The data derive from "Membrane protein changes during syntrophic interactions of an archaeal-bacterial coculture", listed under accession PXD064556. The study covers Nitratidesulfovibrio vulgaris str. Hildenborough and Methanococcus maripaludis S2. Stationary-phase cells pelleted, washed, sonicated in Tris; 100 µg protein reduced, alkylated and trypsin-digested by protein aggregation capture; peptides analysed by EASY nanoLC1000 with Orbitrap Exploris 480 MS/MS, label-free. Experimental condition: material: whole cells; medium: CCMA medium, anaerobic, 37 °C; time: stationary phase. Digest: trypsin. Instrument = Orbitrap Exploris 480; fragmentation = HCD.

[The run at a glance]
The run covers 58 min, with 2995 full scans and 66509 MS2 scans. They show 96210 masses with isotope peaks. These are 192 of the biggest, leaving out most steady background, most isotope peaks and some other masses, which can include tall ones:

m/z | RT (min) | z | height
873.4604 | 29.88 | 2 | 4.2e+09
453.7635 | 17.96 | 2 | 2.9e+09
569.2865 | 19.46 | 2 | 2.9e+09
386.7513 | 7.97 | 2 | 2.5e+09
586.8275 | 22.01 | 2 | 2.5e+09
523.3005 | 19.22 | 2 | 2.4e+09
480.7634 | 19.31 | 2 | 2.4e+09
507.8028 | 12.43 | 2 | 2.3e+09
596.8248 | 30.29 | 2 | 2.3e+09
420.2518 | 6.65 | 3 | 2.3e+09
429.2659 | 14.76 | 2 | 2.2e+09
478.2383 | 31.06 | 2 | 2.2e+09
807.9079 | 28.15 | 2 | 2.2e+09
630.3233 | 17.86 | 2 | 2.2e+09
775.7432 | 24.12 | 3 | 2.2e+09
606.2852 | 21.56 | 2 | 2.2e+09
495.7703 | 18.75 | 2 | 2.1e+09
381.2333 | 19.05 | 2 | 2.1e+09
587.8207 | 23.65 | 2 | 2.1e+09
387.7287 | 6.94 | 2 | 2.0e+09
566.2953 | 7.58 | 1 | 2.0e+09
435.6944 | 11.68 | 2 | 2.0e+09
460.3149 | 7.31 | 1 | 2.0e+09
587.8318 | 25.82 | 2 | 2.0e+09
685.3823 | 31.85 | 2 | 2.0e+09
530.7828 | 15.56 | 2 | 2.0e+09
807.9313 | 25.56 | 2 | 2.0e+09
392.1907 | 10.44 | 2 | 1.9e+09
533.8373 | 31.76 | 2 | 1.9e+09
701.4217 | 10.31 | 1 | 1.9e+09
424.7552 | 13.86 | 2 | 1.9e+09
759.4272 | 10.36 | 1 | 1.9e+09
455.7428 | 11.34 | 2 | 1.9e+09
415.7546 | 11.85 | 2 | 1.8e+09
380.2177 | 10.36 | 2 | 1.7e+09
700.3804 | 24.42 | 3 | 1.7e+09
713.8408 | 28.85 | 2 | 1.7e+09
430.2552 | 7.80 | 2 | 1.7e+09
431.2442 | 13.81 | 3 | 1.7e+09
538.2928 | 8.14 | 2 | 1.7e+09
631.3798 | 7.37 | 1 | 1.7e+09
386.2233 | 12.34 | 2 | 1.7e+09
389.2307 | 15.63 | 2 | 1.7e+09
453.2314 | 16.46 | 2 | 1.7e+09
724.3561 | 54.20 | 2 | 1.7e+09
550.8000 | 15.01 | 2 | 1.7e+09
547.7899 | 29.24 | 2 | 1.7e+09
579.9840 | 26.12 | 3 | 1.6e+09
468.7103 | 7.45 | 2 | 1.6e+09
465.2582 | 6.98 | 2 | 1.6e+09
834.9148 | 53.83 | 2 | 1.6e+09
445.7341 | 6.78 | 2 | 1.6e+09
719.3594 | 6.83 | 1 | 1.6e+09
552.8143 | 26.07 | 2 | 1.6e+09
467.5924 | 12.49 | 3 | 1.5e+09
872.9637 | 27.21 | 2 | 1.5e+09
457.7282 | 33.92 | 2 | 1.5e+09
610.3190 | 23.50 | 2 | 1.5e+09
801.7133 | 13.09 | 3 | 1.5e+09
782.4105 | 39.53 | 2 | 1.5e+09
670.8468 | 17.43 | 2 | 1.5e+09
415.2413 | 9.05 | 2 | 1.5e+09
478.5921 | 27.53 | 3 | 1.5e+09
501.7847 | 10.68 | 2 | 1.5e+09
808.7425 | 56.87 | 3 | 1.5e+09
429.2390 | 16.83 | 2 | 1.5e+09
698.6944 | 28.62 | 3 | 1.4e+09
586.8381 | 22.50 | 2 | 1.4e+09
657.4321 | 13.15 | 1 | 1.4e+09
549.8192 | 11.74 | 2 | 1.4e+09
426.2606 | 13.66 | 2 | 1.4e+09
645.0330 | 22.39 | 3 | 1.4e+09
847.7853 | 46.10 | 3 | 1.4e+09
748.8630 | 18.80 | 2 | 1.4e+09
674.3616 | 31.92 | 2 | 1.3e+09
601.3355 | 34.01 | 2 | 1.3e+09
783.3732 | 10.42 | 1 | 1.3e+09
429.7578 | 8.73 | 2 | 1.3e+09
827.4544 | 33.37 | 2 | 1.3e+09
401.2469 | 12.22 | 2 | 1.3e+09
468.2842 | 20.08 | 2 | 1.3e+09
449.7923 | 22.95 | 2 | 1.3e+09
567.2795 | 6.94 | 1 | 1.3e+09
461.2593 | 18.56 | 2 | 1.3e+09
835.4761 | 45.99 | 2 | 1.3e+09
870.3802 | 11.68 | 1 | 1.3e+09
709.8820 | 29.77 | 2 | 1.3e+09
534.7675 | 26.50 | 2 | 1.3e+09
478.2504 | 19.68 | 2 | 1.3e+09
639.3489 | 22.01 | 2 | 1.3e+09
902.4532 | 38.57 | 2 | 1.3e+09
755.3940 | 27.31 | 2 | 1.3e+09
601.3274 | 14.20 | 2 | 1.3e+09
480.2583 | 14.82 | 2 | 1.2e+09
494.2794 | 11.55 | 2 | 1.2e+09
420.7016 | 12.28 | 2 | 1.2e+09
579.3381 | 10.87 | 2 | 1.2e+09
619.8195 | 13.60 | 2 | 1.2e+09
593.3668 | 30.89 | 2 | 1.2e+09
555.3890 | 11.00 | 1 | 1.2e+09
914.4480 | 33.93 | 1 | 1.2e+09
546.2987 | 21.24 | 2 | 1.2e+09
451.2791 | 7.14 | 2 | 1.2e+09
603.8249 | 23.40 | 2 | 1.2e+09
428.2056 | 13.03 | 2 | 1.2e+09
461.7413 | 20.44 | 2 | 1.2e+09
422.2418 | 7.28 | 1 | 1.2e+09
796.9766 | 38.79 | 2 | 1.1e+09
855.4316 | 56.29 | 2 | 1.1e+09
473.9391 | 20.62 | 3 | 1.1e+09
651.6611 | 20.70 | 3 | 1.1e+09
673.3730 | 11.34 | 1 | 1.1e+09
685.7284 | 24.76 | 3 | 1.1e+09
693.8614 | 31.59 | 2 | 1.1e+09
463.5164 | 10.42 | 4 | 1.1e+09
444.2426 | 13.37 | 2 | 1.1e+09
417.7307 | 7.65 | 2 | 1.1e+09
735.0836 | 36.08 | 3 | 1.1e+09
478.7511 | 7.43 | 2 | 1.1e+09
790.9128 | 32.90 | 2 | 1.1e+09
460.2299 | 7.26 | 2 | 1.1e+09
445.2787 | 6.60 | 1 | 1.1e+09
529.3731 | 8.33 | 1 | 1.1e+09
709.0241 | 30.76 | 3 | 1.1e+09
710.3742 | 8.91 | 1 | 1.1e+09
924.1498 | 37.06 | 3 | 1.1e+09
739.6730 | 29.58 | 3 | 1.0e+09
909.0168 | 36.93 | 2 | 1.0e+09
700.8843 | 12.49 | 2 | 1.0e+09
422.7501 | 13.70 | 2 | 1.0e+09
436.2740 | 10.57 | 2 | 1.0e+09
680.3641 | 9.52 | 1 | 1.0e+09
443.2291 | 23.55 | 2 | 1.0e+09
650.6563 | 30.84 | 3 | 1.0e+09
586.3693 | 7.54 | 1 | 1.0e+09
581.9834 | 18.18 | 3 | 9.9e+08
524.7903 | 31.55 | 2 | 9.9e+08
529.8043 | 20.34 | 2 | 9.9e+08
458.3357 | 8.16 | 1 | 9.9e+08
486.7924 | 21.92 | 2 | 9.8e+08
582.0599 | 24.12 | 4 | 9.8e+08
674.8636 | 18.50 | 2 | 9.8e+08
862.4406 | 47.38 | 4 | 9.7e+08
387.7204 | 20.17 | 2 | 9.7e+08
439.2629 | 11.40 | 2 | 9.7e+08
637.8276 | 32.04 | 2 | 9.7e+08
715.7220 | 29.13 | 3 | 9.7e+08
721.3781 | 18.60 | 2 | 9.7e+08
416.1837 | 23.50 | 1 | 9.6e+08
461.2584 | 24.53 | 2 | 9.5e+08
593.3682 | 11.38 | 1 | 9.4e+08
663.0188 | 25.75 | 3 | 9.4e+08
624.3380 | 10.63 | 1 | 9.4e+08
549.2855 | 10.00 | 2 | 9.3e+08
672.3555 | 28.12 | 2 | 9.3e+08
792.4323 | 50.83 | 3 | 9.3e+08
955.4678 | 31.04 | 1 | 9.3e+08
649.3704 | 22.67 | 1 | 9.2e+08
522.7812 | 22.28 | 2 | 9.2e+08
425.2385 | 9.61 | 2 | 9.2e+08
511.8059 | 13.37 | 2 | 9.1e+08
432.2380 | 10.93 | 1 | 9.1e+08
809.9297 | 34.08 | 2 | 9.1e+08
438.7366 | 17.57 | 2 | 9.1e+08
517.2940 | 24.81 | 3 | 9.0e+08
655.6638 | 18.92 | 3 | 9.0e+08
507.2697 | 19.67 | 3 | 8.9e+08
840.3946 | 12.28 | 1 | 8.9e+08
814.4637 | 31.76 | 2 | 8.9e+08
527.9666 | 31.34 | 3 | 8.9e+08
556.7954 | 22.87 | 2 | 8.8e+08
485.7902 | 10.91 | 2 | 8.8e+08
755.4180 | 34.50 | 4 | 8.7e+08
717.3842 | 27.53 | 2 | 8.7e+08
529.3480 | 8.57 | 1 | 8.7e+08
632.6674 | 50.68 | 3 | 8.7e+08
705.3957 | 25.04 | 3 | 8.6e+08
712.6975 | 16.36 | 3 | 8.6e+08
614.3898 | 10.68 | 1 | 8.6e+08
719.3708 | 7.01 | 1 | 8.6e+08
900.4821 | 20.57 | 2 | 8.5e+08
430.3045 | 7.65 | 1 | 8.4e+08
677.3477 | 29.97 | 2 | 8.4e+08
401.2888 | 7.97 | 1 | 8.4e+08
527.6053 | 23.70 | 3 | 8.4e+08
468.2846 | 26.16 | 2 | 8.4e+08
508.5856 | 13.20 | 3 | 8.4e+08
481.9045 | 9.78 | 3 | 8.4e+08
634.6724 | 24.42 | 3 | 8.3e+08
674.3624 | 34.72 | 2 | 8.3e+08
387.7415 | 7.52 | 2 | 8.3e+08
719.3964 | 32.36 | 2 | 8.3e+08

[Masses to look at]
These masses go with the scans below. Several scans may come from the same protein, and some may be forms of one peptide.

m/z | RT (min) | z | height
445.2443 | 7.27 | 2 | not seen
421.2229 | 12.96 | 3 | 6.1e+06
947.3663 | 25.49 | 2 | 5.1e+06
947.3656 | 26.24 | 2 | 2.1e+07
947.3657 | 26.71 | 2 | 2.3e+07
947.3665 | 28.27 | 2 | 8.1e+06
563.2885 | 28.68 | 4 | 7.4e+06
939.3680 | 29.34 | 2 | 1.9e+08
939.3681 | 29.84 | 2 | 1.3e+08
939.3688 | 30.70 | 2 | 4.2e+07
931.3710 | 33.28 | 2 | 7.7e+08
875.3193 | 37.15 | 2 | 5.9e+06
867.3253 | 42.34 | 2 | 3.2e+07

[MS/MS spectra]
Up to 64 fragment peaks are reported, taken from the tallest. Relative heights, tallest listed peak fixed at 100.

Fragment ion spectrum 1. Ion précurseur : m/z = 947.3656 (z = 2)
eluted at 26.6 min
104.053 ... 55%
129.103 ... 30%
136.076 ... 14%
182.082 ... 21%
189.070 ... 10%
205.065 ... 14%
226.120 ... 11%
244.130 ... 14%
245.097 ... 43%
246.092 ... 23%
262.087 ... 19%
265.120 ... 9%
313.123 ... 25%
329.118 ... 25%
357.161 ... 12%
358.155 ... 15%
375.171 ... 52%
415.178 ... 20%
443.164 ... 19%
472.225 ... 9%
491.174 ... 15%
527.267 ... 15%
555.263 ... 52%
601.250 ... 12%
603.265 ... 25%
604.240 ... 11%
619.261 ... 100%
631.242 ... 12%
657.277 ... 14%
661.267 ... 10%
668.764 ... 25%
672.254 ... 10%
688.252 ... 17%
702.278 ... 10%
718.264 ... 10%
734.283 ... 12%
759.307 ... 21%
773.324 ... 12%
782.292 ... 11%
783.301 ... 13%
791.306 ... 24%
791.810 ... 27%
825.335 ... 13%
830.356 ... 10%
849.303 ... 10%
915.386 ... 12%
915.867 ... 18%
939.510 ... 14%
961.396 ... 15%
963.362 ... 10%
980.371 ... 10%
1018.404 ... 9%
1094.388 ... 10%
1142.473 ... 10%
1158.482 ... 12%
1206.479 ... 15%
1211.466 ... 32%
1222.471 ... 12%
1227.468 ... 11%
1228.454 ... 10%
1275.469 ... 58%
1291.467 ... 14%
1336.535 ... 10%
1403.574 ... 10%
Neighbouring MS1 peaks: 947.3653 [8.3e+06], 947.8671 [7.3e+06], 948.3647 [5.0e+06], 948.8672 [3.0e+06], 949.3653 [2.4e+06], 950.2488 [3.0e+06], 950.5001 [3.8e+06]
Proposed peptide: KDMPM[Oxidation]PGGMGGM[Oxidation]GGMGGMY
Assignment confidence: fairly high
Protein: Chaperonin GroEL (groEL, Q72AL6, Nitratidesulfovibrio vulgaris)
Ion assignments:
182.082 y(1)
313.123 y(2)
672.254 y(7)
1275.469 y(14)
244.130 b(2)
375.171 b(3)
472.225 b(4)
619.261 b(5)
830.356 b(8)
961.396 b(9)
1222.471 b(12)
668.764 b(14) 2+
734.283 b(15) 2+
791.306 b(17) 2+
1211.466 y(14)-CH4SO
226.120 b(2)-H2O
357.161 b(3)-H2O
555.263 b(5)-CH4SO
601.250 b(5)-H2O
1158.482 b(12)-CH4SO
631.242 b(13)-H2O 2+
189.070 int. GM
205.065 int. GM[Oxidation]
245.097 int. PM[Oxidation]
246.092 int. GGM
262.087 int. GGM[Oxidation]
104.053 Imm-M
136.076 Imm-Y
791.810 b(17) 2+ isotope

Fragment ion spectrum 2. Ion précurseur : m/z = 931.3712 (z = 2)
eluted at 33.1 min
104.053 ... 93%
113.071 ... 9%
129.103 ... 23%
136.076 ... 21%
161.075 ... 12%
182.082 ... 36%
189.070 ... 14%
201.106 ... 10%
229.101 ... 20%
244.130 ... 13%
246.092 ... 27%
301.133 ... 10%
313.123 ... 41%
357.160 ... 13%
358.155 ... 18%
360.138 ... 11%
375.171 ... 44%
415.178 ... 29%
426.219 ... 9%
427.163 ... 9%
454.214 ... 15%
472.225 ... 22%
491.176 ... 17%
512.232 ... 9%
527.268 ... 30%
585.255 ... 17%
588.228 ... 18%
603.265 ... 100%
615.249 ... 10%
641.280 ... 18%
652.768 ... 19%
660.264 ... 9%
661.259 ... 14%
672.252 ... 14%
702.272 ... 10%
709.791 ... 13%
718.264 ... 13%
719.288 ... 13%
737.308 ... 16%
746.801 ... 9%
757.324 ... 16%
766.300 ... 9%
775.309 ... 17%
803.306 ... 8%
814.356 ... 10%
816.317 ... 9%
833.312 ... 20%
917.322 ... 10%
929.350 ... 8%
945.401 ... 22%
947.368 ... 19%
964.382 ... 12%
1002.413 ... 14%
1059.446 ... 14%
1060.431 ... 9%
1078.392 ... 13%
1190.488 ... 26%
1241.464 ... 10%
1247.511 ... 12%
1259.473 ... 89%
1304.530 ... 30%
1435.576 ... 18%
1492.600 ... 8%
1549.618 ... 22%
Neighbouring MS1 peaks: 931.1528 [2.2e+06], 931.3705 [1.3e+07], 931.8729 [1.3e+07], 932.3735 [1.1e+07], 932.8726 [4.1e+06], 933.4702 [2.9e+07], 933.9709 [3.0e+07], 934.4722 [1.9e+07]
Relative to scan 1, the neutral mass is about 31.99 Da lighter. Recurring here: scan 1's b(2), b(3), b(4), y(1), y(2) and y(7). Moved by the same mass, divided by the ion's charge: scan 1's b(12) to 1190.488, b(14) 2+ to 652.768, b(17) 2+ to 775.309.
Proposed peptide: KDMPMPGGMGGMGGMGGMY
Assignment confidence: high
Protein: Chaperonin GroEL (groEL, Q72AL6, Nitratidesulfovibrio vulgaris)
Ion assignments:
182.082 y(1)
313.123 y(2)
427.163 y(4)
672.252 y(7)
1259.473 y(14)
244.130 b(2)
375.171 b(3)
472.225 b(4)
603.265 b(5)
814.356 b(8)
945.401 b(9)
1002.413 b(10)
1059.446 b(11)
1190.488 b(12)
1247.511 b(13)
1304.530 b(14)
652.768 b(14) 2+
1435.576 b(15)
1492.600 b(16)
746.801 b(16) 2+
1549.618 b(17)
775.309 b(17) 2+
357.160 b(3)-H2O
454.214 b(4)-H2O
585.255 b(5)-H2O
615.249 b(13)-H2O 2+
766.300 b(17)-H2O 2+
161.075 int. GM-CO
189.070 int. GM
201.106 int. MP-CO
229.101 int. MP
246.092 int. GGM
104.053 Imm-M
136.076 Imm-Y

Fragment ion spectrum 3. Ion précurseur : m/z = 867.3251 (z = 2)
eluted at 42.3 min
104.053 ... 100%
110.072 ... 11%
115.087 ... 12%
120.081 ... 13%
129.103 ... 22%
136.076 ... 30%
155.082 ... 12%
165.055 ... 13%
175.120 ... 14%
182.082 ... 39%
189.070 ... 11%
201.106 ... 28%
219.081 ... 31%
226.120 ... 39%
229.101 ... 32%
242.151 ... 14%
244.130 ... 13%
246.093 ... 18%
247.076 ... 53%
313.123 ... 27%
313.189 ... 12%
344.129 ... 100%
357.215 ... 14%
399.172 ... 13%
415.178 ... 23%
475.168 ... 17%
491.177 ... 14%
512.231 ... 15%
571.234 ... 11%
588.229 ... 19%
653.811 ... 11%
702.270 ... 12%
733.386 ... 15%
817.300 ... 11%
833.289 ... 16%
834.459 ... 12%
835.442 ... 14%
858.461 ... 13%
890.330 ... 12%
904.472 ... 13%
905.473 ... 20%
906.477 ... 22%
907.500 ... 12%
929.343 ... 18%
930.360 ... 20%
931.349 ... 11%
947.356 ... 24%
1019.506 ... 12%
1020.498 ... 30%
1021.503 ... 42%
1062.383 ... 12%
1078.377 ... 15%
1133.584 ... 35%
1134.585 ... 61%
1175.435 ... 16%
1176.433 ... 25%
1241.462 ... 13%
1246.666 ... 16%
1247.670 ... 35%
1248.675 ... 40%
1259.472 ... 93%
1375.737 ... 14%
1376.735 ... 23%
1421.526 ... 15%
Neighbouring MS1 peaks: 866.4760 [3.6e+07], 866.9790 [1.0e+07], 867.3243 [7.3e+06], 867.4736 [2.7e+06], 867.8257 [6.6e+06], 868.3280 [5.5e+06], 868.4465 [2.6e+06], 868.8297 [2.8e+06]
Relative to scan 2, this peptide measures about 128.09 Da lighter. Recurring here: that scan's y(1), y(2) and y(14). Shifted by that mass: that scan's b(3) to 247.076 (b(2) here), b(4) to 344.129 (b(3) here), b(5) to 475.168 (b(4) here), b(9) to 817.300 (b(8) here), b(11) to 931.349 (b(10) here).
Proposed peptide: DMPMPGGMGGMGGMGGMY
Assignment confidence: high
Protein: Chaperonin GroEL (groEL, Q72AL6, Nitratidesulfovibrio vulgaris)
Ion assignments:
182.082 y(1)
313.123 y(2)
1259.472 y(14)
247.076 b(2)
344.129 b(3)
475.168 b(4)
817.300 b(8)
931.349 b(10)
1062.383 b(11)
1176.433 b(13)
1421.526 b(16)
219.081 a(2)
246.093 int. GGM
104.053 Imm-M
136.076 Imm-Y

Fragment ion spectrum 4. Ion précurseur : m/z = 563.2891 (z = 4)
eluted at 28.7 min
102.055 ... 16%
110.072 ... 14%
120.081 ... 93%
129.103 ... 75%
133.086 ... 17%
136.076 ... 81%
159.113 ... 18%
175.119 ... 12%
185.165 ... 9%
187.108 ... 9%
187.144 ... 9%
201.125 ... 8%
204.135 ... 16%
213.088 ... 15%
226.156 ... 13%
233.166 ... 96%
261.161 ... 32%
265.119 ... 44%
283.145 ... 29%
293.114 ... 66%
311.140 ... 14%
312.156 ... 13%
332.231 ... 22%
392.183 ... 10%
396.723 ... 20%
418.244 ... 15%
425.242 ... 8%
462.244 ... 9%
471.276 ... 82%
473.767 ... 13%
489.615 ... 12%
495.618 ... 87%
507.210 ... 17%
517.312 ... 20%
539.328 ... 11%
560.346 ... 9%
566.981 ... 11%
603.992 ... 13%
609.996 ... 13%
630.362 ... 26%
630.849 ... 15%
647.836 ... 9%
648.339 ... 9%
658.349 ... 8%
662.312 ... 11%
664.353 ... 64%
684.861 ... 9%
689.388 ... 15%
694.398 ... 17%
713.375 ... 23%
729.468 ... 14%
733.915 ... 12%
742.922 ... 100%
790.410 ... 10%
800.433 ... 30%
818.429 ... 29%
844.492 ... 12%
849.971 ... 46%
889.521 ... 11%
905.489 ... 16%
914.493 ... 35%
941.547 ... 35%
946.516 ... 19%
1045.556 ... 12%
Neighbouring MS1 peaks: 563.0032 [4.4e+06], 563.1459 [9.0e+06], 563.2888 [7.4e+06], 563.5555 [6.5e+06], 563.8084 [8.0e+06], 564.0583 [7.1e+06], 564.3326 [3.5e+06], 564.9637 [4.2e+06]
Proposed peptide: no peptide assigned

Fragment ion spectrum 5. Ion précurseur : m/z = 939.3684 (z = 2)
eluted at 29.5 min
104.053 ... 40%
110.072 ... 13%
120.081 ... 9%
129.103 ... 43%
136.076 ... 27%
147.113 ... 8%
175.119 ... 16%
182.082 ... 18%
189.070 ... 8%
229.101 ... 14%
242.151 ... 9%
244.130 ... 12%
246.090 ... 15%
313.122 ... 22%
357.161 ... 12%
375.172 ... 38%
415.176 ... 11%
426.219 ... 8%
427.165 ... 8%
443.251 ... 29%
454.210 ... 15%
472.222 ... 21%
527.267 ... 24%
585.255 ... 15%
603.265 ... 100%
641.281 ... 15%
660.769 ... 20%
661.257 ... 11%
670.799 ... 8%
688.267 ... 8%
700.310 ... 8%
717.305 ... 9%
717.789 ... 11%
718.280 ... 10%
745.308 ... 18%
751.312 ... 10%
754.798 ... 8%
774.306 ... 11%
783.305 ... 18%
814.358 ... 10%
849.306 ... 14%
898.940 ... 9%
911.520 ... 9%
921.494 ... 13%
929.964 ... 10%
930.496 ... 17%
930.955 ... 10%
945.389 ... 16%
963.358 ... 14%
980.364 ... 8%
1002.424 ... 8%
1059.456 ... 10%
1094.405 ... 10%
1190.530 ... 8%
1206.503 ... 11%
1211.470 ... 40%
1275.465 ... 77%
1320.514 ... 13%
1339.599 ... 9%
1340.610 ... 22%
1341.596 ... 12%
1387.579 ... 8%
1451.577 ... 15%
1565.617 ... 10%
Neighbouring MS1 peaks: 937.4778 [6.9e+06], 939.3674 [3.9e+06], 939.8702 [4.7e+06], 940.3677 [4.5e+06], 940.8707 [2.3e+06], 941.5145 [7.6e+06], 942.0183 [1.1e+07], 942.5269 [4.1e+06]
Compared with scan 1, this peptide measures about 15.99 Da lighter. The peaks in common include that scan's b(2), b(3), b(4), y(1), y(2) and y(14). Moved by the same mass, divided by the ion's charge: that scan's b(5) to 603.265, b(8) to 814.358, b(9) to 945.389, b(14) 2+ to 660.769, b(17) 2+ to 783.305.
Proposed peptide: KDMPMPGGMGGM[Oxidation]GGMGGMY
Assignment confidence: high
Protein: Chaperonin GroEL (groEL, Q72AL6, Nitratidesulfovibrio vulgaris)
Ion assignments:
182.082 y(1)
313.122 y(2)
427.165 y(4)
1275.465 y(14)
244.130 b(2)
375.172 b(3)
472.222 b(4)
603.265 b(5)
700.310 b(6)
814.358 b(8)
945.389 b(9)
1002.424 b(10)
1059.456 b(11)
1320.514 b(14)
660.769 b(14) 2+
1451.577 b(15)
754.798 b(16) 2+
1565.617 b(17)
783.305 b(17) 2+
1211.470 y(14)-CH4SO
357.161 b(3)-H2O
454.210 b(4)-H2O
585.255 b(5)-H2O
774.306 b(17)-H2O 2+
189.070 int. GM
229.101 int. MP
246.090 int. GGM
104.053 Imm-M
136.076 Imm-Y

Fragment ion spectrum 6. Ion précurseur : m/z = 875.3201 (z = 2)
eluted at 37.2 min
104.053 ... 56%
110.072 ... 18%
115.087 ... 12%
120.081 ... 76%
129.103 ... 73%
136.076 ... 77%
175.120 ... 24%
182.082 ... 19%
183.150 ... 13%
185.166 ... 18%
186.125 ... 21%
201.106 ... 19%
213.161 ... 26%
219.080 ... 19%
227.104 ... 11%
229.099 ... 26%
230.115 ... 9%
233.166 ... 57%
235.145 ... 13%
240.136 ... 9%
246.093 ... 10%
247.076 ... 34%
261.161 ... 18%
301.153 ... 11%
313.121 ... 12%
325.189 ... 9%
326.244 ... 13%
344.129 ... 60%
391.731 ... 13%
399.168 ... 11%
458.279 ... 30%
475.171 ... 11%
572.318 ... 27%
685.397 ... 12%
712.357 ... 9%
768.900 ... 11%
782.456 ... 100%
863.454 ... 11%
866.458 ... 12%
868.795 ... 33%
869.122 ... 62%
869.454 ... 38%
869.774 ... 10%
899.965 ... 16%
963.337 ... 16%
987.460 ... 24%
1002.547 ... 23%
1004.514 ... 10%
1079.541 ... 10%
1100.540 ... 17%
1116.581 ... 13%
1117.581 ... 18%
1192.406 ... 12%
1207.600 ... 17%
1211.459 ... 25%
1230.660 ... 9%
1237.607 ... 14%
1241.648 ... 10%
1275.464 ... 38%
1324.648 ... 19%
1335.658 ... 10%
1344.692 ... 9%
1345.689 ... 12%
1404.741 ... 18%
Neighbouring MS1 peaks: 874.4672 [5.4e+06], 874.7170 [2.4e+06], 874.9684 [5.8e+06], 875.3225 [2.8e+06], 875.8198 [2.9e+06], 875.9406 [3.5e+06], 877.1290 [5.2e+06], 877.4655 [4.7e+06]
Proposed peptide: DMPMPGGM[Oxidation]GGMGGMGGMY
Assignment confidence: very low
Competing matches: DMPMPGGMGGM[Oxidation]GGMGGMY [very low]; DMPMPGGMGGMGGM[Oxidation]GGMY [very low]
Protein: Chaperonin GroEL (groEL, Q72AL6, Nitratidesulfovibrio vulgaris)
Ion assignments for the leading candidate:
182.082 y(1)
313.121 y(2)
1275.464 y(14)
247.076 b(2)
344.129 b(3)
475.171 b(4)
219.080 a(2)
246.093 int. GGM
104.053 Imm-M
136.076 Imm-Y

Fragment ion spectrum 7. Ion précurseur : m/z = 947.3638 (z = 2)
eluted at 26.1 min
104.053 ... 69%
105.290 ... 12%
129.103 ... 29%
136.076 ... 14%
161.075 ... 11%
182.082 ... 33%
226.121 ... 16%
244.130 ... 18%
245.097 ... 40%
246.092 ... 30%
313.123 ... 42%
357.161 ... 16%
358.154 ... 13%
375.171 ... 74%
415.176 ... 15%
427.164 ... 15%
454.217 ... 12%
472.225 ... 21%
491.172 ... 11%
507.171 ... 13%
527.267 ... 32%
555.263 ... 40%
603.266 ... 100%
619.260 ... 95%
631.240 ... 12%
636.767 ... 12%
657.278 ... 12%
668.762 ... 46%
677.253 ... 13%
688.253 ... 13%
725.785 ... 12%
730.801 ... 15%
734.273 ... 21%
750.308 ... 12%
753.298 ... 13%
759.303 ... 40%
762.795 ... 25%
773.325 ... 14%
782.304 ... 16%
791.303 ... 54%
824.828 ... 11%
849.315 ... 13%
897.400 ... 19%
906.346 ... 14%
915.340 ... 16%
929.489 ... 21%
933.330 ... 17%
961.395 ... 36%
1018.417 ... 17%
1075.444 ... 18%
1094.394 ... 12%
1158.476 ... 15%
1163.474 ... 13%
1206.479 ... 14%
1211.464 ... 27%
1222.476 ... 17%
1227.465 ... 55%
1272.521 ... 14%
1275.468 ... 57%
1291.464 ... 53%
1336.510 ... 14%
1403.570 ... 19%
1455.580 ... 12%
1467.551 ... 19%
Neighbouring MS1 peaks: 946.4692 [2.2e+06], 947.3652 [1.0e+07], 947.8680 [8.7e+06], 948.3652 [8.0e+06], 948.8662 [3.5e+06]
The same precursor as scan 1. Recurring here: that scan's b(5), b(9), b(12), b(14) 2+, b(17) 2+, y(1), y(2) and y(14).
Proposed peptide: KDMPM[Oxidation]PGGMGGM[Oxidation]GGMGGMY
Assignment confidence: medium
Competing matches: KDMPMPGGM[Oxidation]GGM[Oxidation]GGMGGMY [very low]
Protein: Chaperonin GroEL (groEL, Q72AL6, Nitratidesulfovibrio vulgaris)
Ion assignments for the leading candidate:
182.082 y(1)
313.123 y(2)
427.164 y(4)
933.330 y(10)
1275.468 y(14)
244.130 b(2)
375.171 b(3)
472.225 b(4)
619.260 b(5)
961.395 b(9)
1018.417 b(10)
1075.444 b(11)
1222.476 b(12)
1336.510 b(14)
668.762 b(14) 2+
1467.551 b(15)
762.795 b(16) 2+
791.303 b(17) 2+
1211.464 y(14)-CH4SO
226.121 b(2)-H2O
357.161 b(3)-H2O
454.217 b(4)-H2O
555.263 b(5)-CH4SO
897.400 b(9)-CH4SO
1158.476 b(12)-CH4SO
631.240 b(13)-H2O 2+
1272.521 b(14)-CH4SO
1403.570 b(15)-CH4SO
782.304 b(17)-H2O 2+
245.097 int. PM[Oxidation]
246.092 int. GGM
104.053 Imm-M
136.076 Imm-Y

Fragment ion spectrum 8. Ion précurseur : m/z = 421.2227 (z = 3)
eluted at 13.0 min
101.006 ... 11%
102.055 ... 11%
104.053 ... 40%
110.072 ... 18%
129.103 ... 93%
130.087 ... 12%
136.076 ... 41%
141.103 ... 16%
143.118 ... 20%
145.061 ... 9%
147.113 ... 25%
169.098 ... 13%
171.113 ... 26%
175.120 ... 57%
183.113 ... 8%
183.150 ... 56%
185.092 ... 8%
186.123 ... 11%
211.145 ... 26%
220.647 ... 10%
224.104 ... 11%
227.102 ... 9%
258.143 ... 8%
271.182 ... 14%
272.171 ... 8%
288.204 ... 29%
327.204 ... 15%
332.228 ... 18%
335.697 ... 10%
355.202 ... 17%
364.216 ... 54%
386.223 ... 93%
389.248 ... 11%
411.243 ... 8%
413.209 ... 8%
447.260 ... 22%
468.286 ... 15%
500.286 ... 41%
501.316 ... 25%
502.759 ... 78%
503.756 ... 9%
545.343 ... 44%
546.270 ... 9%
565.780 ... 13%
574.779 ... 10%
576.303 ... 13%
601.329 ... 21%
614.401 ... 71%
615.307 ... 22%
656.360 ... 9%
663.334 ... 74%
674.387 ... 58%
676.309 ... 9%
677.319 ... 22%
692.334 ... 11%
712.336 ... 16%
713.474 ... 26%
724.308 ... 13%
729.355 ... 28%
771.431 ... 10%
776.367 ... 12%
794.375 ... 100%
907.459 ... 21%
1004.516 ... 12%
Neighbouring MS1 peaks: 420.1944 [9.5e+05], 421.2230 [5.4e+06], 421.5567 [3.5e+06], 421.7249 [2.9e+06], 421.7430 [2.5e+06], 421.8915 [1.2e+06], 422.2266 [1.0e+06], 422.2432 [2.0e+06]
Proposed peptide: IGSPIMSEDGKK
Assignment confidence: low
Competing matches: IGSPLMSEDGKK [low]
Protein: Probable translation initiation factor IF-2 (infB, Q6M0I6, Methanococcus maripaludis)
Ion assignments for the leading candidate:
147.113 y(1)
332.228 y(3)
447.260 y(4)
576.303 y(5)
663.334 y(6)
794.375 y(7)
907.459 y(8)
1004.516 y(9)
502.759 y(9) 2+
546.270 y(10) 2+
574.779 y(11) 2+
171.113 b(2)
258.143 b(3)
355.202 b(4)
468.286 b(5)
129.103 y(1)-H2O
130.087 y(1)-NH3
776.367 y(7)-H2O
565.780 y(11)-H2O 2+
143.118 a(2)
327.204 a(4)
102.055 Imm-E
104.053 Imm-M

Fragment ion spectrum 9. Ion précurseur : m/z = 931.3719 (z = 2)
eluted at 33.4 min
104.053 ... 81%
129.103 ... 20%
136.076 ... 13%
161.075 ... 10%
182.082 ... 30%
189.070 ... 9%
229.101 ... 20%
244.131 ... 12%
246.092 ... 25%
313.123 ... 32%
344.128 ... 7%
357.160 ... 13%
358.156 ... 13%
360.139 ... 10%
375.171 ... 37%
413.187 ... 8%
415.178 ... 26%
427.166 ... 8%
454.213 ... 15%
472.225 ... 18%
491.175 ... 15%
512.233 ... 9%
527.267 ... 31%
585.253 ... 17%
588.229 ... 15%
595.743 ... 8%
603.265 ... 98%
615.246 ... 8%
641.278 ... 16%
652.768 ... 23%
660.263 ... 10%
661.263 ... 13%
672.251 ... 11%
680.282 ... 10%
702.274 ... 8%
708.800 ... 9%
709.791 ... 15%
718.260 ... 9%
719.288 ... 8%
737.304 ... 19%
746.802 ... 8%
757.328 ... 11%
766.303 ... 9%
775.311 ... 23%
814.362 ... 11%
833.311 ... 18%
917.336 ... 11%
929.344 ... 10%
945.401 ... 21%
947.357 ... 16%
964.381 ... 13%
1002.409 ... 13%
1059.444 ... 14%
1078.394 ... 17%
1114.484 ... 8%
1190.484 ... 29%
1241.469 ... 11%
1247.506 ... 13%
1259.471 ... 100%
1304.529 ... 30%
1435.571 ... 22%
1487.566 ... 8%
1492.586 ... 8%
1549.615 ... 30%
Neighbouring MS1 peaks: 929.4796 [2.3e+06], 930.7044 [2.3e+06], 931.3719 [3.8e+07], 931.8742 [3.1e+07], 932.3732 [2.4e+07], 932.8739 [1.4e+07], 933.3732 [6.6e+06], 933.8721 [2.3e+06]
The same precursor as scan 2 and at about the same time. Recurring here: scan 2's b(16) 2+, b(17), b(17) 2+, y(1), y(2), y(4), y(7) and y(14).
Proposed peptide: KDMPMPGGMGGMGGMGGMY
Assignment confidence: high
Protein: Chaperonin GroEL (groEL, Q72AL6, Nitratidesulfovibrio vulgaris)
Ion assignments:
182.082 y(1)
313.123 y(2)
427.166 y(4)
672.251 y(7)
917.336 y(10)
1259.471 y(14)
1487.566 y(16)
244.131 b(2)
375.171 b(3)
472.225 b(4)
603.265 b(5)
814.362 b(8)
945.401 b(9)
1059.444 b(11)
1190.484 b(12)
595.743 b(12) 2+
1247.506 b(13)
1304.529 b(14)
652.768 b(14) 2+
1435.571 b(15)
1492.586 b(16)
746.802 b(16) 2+
1549.615 b(17)
775.311 b(17) 2+
357.160 b(3)-H2O
454.213 b(4)-H2O
585.253 b(5)-H2O
615.246 b(13)-H2O 2+
766.303 b(17)-H2O 2+
161.075 int. GM-CO
189.070 int. GM
229.101 int. MP
246.092 int. GGM
344.128 int. DMP
104.053 Imm-M
136.076 Imm-Y

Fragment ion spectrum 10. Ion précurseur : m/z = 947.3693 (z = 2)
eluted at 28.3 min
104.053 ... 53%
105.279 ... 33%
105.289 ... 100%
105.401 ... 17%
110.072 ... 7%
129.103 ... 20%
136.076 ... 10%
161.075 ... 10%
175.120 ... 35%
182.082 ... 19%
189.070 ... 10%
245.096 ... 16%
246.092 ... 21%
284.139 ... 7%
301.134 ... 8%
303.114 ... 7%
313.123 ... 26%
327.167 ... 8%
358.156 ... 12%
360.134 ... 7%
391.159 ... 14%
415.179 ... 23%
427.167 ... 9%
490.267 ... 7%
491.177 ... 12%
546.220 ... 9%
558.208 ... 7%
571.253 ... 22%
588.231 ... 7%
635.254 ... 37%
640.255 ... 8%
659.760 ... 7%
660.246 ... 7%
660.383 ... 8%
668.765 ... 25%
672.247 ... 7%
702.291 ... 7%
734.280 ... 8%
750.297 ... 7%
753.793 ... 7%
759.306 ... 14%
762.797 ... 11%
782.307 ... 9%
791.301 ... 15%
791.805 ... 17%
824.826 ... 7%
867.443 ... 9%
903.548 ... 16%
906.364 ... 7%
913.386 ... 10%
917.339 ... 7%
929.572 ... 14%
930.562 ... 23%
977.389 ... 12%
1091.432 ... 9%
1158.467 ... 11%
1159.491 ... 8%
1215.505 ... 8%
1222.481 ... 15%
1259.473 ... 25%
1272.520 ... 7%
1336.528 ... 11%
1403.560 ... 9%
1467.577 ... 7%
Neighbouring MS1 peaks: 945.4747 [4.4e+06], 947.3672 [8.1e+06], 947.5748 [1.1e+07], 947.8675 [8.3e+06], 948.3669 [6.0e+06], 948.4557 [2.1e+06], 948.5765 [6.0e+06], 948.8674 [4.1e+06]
Same precursor as scan 1, but 2 min later. A modification may sit on another residue here, which would move the fragments between the two sites. The peaks in common include that scan's b(12), b(14) 2+, b(15) 2+, b(17) 2+, y(1), y(2) and y(7).
Proposed peptide: KDM[Oxidation]PM[Oxidation]PGGMGGMGGMGGMY
Assignment confidence: high
Protein: Chaperonin GroEL (groEL, Q72AL6, Nitratidesulfovibrio vulgaris)
Ion assignments:
182.082 y(1)
313.123 y(2)
427.167 y(4)
558.208 y(5)
672.247 y(7)
917.339 y(10)
1259.473 y(14)
391.159 b(3)
635.254 b(5)
977.389 b(9)
1091.432 b(11)
546.220 b(11) 2+
1222.481 b(12)
640.255 b(13) 2+
1336.528 b(14)
668.765 b(14) 2+
1467.577 b(15)
734.280 b(15) 2+
762.797 b(16) 2+
791.301 b(17) 2+
327.167 b(3)-CH4SO
571.253 b(5)-CH4SO
1215.505 b(13)-CH4SO
1272.520 b(14)-CH4SO
659.760 b(14)-H2O 2+
660.246 b(14)-NH3 2+
1403.560 b(15)-CH4SO
753.793 b(16)-H2O 2+
782.307 b(17)-H2O 2+
246.092 int. GGM
303.114 int. GGMG
104.053 Imm-M
136.076 Imm-Y
791.805 b(17) 2+ isotope

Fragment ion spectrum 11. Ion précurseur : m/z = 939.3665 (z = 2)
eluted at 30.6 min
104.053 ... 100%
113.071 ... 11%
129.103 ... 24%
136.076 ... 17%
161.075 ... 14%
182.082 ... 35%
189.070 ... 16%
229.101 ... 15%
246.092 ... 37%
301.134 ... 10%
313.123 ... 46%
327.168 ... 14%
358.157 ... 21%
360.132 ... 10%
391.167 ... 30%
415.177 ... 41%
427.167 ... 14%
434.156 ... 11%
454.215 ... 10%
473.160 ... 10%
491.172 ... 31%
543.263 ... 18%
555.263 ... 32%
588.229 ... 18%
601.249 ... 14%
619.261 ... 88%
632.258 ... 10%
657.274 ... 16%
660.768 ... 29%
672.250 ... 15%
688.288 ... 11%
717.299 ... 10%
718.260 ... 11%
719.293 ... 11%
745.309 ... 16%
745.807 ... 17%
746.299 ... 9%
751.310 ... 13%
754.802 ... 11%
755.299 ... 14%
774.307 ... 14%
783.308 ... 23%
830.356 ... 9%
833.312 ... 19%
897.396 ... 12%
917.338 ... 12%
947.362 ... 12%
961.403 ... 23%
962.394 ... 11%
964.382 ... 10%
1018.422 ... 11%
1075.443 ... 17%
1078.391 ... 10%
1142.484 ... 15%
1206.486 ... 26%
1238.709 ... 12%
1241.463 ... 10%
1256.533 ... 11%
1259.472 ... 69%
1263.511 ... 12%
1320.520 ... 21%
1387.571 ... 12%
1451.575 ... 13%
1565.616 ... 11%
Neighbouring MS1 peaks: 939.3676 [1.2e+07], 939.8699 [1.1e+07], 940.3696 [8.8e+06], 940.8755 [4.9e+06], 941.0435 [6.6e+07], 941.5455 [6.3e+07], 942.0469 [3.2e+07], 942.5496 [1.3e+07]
The same precursor as scan 5. A modification may sit on another residue here, which would move the fragments between the two sites. Recurring here: scan 5's b(14) 2+, b(15), b(16) 2+, b(17), b(17) 2+, y(1), y(2) and y(4).
Proposed peptide: KDM[Oxidation]PMPGGMGGMGGMGGMY
Assignment confidence: fairly high
Protein: Chaperonin GroEL (groEL, Q72AL6, Nitratidesulfovibrio vulgaris)
Ion assignments:
182.082 y(1)
313.123 y(2)
427.167 y(4)
672.250 y(7)
917.338 y(10)
1259.472 y(14)
391.167 b(3)
619.261 b(5)
830.356 b(8)
961.403 b(9)
1018.422 b(10)
1075.443 b(11)
1206.486 b(12)
1263.511 b(13)
632.258 b(13) 2+
1320.520 b(14)
660.768 b(14) 2+
1451.575 b(15)
754.802 b(16) 2+
1565.616 b(17)
783.308 b(17) 2+
327.168 b(3)-CH4SO
555.263 b(5)-CH4SO
601.249 b(5)-H2O
897.396 b(9)-CH4SO
1142.484 b(12)-CH4SO
1256.533 b(14)-CH4SO
1387.571 b(15)-CH4SO
774.307 b(17)-H2O 2+
161.075 int. GM-CO
189.070 int. GM
229.101 int. PM
246.092 int. GGM
104.053 Imm-M
136.076 Imm-Y
755.299 b(16) 2+ isotope

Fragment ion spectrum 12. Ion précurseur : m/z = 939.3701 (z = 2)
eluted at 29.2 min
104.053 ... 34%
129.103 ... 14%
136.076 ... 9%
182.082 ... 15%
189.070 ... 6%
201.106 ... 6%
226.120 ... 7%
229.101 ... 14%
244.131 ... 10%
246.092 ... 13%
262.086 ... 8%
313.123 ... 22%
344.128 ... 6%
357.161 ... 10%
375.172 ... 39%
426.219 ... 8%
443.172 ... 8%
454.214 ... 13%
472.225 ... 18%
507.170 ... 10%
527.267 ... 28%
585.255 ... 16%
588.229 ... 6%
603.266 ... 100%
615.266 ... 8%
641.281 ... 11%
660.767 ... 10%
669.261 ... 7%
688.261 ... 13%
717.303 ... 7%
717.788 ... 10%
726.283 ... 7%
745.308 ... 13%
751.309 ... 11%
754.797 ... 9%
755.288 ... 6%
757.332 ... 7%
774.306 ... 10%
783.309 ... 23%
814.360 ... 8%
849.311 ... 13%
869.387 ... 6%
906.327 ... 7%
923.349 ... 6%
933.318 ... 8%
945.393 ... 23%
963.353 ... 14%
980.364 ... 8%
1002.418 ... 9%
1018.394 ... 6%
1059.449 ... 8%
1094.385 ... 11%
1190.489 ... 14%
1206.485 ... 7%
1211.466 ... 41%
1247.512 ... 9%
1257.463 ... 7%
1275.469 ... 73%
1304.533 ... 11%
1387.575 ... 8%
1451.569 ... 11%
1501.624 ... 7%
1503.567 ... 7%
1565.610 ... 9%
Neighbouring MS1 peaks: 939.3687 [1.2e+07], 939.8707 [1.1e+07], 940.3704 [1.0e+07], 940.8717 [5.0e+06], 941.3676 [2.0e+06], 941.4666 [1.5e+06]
Same precursor as scan 5 and at about the same time. A modification may sit on another residue here, which would move the fragments between the two sites. Recurring here: scan 5's b(11), b(15), b(16) 2+, b(17), b(17) 2+, y(1), y(2) and y(14).
Proposed peptide: KDMPMPGGMGGMGGM[Oxidation]GGMY
Assignment confidence: high
Protein: Chaperonin GroEL (groEL, Q72AL6, Nitratidesulfovibrio vulgaris)
Ion assignments:
182.082 y(1)
313.123 y(2)
1275.469 y(14)
1503.567 y(16)
244.131 b(2)
375.172 b(3)
472.225 b(4)
603.266 b(5)
814.360 b(8)
1002.418 b(10)
1059.449 b(11)
1190.489 b(12)
1247.512 b(13)
1304.533 b(14)
1451.569 b(15)
726.283 b(15) 2+
754.797 b(16) 2+
1565.610 b(17)
783.309 b(17) 2+
755.288 y(8)-CH4SO
1211.466 y(14)-CH4SO
226.120 b(2)-H2O
357.161 b(3)-H2O
454.214 b(4)-H2O
585.255 b(5)-H2O
1387.575 b(15)-CH4SO
774.306 b(17)-H2O 2+
189.070 int. GM
201.106 int. MP-CO
229.101 int. MP
246.092 int. GGM
262.086 int. GGM[Oxidation]
344.128 int. DMP
104.053 Imm-M
136.076 Imm-Y

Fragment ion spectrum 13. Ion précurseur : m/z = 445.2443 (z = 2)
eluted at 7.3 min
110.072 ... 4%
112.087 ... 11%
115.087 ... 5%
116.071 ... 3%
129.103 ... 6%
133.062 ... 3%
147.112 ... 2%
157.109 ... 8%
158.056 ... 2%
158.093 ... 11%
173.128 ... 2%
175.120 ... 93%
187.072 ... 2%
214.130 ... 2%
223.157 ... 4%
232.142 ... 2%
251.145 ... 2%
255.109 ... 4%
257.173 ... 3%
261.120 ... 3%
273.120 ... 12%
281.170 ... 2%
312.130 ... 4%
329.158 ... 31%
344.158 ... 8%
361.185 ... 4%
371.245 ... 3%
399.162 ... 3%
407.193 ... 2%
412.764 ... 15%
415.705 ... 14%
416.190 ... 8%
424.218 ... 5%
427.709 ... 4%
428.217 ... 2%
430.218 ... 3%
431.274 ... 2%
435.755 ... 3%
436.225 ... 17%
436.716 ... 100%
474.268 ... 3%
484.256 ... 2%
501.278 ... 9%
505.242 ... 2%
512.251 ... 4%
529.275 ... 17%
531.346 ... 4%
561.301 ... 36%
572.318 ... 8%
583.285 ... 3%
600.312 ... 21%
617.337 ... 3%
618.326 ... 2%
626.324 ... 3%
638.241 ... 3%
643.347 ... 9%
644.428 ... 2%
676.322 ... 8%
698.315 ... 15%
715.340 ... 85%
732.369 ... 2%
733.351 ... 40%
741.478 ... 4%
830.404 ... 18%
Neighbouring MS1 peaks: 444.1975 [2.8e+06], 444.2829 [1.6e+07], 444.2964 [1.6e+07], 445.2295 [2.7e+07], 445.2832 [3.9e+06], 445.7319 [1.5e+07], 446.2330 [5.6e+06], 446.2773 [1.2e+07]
Proposed peptide: none found
Some peaks fit a peptide that may have been co-isolated: RGDSIADR, 2+, precursor 445.23. Ions: y(1) 175.120, b(2) 214.130, b(3) 329.158, y(3) 361.185, b(4) 416.190, y(4) 474.268, b(5) 529.275, y(5) 561.301, b(6) 600.312, y(6) 676.322, b(7) 715.340, y(7) 733.351

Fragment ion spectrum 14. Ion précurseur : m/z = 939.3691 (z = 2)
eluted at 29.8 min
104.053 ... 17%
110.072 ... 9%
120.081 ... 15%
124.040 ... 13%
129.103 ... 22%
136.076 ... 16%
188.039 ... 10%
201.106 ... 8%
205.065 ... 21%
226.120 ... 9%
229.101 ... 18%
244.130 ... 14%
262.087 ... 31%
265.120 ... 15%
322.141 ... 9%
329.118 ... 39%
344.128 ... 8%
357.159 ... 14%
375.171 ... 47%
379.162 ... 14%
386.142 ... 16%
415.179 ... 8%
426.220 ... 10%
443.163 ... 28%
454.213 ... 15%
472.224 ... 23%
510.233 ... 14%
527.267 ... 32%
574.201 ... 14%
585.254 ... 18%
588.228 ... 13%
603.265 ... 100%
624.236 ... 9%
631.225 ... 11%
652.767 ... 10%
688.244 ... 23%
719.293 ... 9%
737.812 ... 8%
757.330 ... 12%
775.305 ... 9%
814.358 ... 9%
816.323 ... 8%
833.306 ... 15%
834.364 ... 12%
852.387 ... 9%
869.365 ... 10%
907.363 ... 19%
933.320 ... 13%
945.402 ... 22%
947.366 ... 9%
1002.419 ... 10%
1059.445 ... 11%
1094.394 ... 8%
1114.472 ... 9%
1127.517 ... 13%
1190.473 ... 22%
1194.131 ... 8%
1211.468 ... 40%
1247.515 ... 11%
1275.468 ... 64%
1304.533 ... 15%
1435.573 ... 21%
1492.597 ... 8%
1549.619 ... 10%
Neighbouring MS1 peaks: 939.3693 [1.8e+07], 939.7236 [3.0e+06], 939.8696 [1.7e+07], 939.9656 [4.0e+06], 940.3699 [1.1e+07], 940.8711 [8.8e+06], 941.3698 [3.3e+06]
Same precursor as scan 5 and at about the same time. A modification may sit on another residue here, which would move the fragments between the two sites. Recurring here: scan 5's b(3), b(4), b(5), b(8), b(9), b(10), b(11) and y(14).
Proposed peptide: KDMPMPGGMGGMGGMGGM[Oxidation]Y
Assignment confidence: high
Protein: Chaperonin GroEL (groEL, Q72AL6, Nitratidesulfovibrio vulgaris)
Ion assignments:
329.118 y(2)
386.142 y(3)
443.163 y(4)
574.201 y(5)
631.225 y(6)
688.244 y(7)
933.320 y(10)
1275.468 y(14)
244.130 b(2)
375.171 b(3)
472.224 b(4)
603.265 b(5)
757.330 b(7)
814.358 b(8)
945.402 b(9)
1002.419 b(10)
1059.445 b(11)
1190.473 b(12)
1247.515 b(13)
1304.533 b(14)
652.767 b(14) 2+
1435.573 b(15)
1492.597 b(16)
1549.619 b(17)
775.305 b(17) 2+
265.120 y(2)-CH4SO
322.141 y(3)-CH4SO
379.162 y(4)-CH4SO
1211.468 y(14)-CH4SO
226.120 b(2)-H2O
357.159 b(3)-H2O
454.213 b(4)-H2O
585.254 b(5)-H2O
907.363 prec-CH4SO 2+
201.106 int. MP-CO
205.065 int. GM[Oxidation]
229.101 int. MP
262.087 int. GGM[Oxidation]
344.128 int. DMP
104.053 Imm-M
136.076 Imm-Y

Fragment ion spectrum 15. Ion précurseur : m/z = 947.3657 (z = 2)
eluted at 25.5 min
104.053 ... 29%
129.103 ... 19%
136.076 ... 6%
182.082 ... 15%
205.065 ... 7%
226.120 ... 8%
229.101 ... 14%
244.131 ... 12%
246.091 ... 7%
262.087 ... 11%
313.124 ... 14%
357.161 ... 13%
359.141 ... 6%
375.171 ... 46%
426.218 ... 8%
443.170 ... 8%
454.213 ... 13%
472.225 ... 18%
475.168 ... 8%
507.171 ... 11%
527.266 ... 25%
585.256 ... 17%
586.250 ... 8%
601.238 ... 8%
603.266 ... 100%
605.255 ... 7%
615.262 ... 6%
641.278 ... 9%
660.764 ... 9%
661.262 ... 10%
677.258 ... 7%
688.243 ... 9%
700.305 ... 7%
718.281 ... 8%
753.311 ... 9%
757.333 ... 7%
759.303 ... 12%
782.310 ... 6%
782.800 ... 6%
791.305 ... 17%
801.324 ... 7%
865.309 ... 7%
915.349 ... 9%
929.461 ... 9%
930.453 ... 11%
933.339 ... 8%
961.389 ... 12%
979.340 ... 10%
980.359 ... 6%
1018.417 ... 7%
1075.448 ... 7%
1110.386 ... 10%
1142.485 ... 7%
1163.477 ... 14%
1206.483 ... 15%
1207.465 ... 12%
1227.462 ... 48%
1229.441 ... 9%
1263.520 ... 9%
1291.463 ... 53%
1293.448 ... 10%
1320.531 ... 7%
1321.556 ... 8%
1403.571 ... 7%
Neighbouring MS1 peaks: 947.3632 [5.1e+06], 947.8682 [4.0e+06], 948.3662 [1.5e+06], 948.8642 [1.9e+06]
The same precursor as scan 1. A modification may sit on another residue here, which would move the fragments between the two sites. Shared peaks include scan 1's b(2), b(3), b(4), b(9), b(17) 2+, y(1) and y(2).
Proposed peptide: KDMPMPGGM[Oxidation]GGMGGM[Oxidation]GGMY
Assignment confidence: high
Protein: Chaperonin GroEL (groEL, Q72AL6, Nitratidesulfovibrio vulgaris)
Ion assignments:
182.082 y(1)
313.124 y(2)
688.243 y(7)
933.339 y(10)
1291.463 y(14)
244.131 b(2)
375.171 b(3)
472.225 b(4)
603.266 b(5)
700.305 b(6)
757.333 b(7)
961.389 b(9)
1018.417 b(10)
1075.448 b(11)
1206.483 b(12)
1263.520 b(13)
1320.531 b(14)
660.764 b(14) 2+
791.305 b(17) 2+
1227.462 y(14)-CH4SO
226.120 b(2)-H2O
357.161 b(3)-H2O
454.213 b(4)-H2O
585.256 b(5)-H2O
1142.485 b(12)-CH4SO
1403.571 b(15)-CH4SO
782.310 b(17)-H2O 2+
782.800 b(17)-NH3 2+
205.065 int. GM[Oxidation]
229.101 int. MP
246.091 int. GGM
262.087 int. GGM[Oxidation]
359.141 int. PGGM[Oxidation]
475.168 int. DMPM
104.053 Imm-M
136.076 Imm-Y
661.262 b(14) 2+ isotope

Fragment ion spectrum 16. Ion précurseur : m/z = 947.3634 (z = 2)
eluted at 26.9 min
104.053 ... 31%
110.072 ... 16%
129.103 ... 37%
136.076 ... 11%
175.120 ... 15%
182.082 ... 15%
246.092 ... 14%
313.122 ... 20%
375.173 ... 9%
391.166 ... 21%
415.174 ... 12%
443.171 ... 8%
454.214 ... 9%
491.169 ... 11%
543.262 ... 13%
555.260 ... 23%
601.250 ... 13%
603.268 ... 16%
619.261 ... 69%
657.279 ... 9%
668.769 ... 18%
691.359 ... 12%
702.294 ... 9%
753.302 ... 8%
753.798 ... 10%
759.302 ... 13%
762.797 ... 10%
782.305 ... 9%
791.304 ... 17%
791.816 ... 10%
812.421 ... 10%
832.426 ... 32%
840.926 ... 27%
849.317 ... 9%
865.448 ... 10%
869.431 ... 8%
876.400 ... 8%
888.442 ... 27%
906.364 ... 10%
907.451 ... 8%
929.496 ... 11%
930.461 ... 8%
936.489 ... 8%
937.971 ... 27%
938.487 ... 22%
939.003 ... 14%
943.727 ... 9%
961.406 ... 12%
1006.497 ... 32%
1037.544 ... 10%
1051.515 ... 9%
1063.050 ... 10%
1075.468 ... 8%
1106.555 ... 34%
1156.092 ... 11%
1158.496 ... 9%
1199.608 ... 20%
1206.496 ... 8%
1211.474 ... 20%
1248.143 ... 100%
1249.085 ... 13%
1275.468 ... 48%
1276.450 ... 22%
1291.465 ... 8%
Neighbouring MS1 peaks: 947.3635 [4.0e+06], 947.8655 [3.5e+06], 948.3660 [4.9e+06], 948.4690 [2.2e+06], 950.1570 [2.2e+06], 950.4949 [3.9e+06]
Proposed peptide: KDM[Oxidation]PMPGGMGGMGGM[Oxidation]GGMY
Assignment confidence: very low
Competing matches: KDM[Oxidation]PMPGGMGGM[Oxidation]GGMGGMY [very low]; KDMPM[Oxidation]PGGMGGM[Oxidation]GGMGGMY [very low]; KDMPM[Oxidation]PGGMGGMGGM[Oxidation]GGMY [very low]
Protein: Chaperonin GroEL (groEL, Q72AL6, Nitratidesulfovibrio vulgaris), if the peptide is right
Ion assignments for the leading candidate:
182.082 y(1)
313.122 y(2)
1275.468 y(14)
391.166 b(3)
619.261 b(5)
961.406 b(9)
762.797 b(16) 2+
791.304 b(17) 2+
1211.474 y(14)-CH4SO
555.260 b(5)-CH4SO
601.250 b(5)-H2O
753.798 b(16)-H2O 2+
782.305 b(17)-H2O 2+
246.092 int. GGM
104.053 Imm-M
136.076 Imm-Y
Apparently also in the isolation window: KSQTFTTAADNQPSVSIHVLQGERPMASDNMTLGR, 4+, precursor 947.72. Ions: y(1) 175.120, y(6) 691.359, b(8) 865.448, b(9) 936.489, b(10) 1051.515

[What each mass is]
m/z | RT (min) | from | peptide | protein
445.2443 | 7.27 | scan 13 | no label | -
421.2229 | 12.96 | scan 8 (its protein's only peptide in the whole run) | IGSPIMSEDGKK (I or L uncertain) | infB (rests on one peptide)
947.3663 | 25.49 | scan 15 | KDMPMPGGM[Oxidation]GGMGGM[Oxidation]GGMY | groEL
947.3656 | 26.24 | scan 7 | KDMPM[Oxidation]PGGMGGM[Oxidation]GGMGGMY (site uncertain) | groEL
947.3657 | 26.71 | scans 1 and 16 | KDMPM[Oxidation]PGGMGGM[Oxidation]GGMGGMY | groEL
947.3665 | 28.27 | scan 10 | KDM[Oxidation]PM[Oxidation]PGGMGGMGGMGGMY | groEL
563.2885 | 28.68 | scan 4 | no label | -
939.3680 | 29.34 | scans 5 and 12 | KDMPMPGGMGGM[Oxidation]GGMGGMY | groEL
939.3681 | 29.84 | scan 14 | KDMPMPGGMGGMGGMGGM[Oxidation]Y | groEL
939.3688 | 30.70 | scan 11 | KDM[Oxidation]PMPGGMGGMGGMGGMY | groEL
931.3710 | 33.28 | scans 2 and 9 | KDMPMPGGMGGMGGMGGMY | groEL
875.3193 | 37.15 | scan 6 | DMPMPGGM[Oxidation]GGMGGMGGMY (site uncertain) | groEL
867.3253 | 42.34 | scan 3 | DMPMPGGMGGMGGMGGMY | groEL

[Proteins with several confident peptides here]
- Scans 1, 2, 3, 5, 6, 7, 9, 10, 11, 12, 14 and 15: 2 peptides of Chaperonin GroEL (groEL, Q72AL6, Nitratidesulfovibrio vulgaris). These scans cover residues 529-547 of its 547 residues. Scan 16 may belong here too.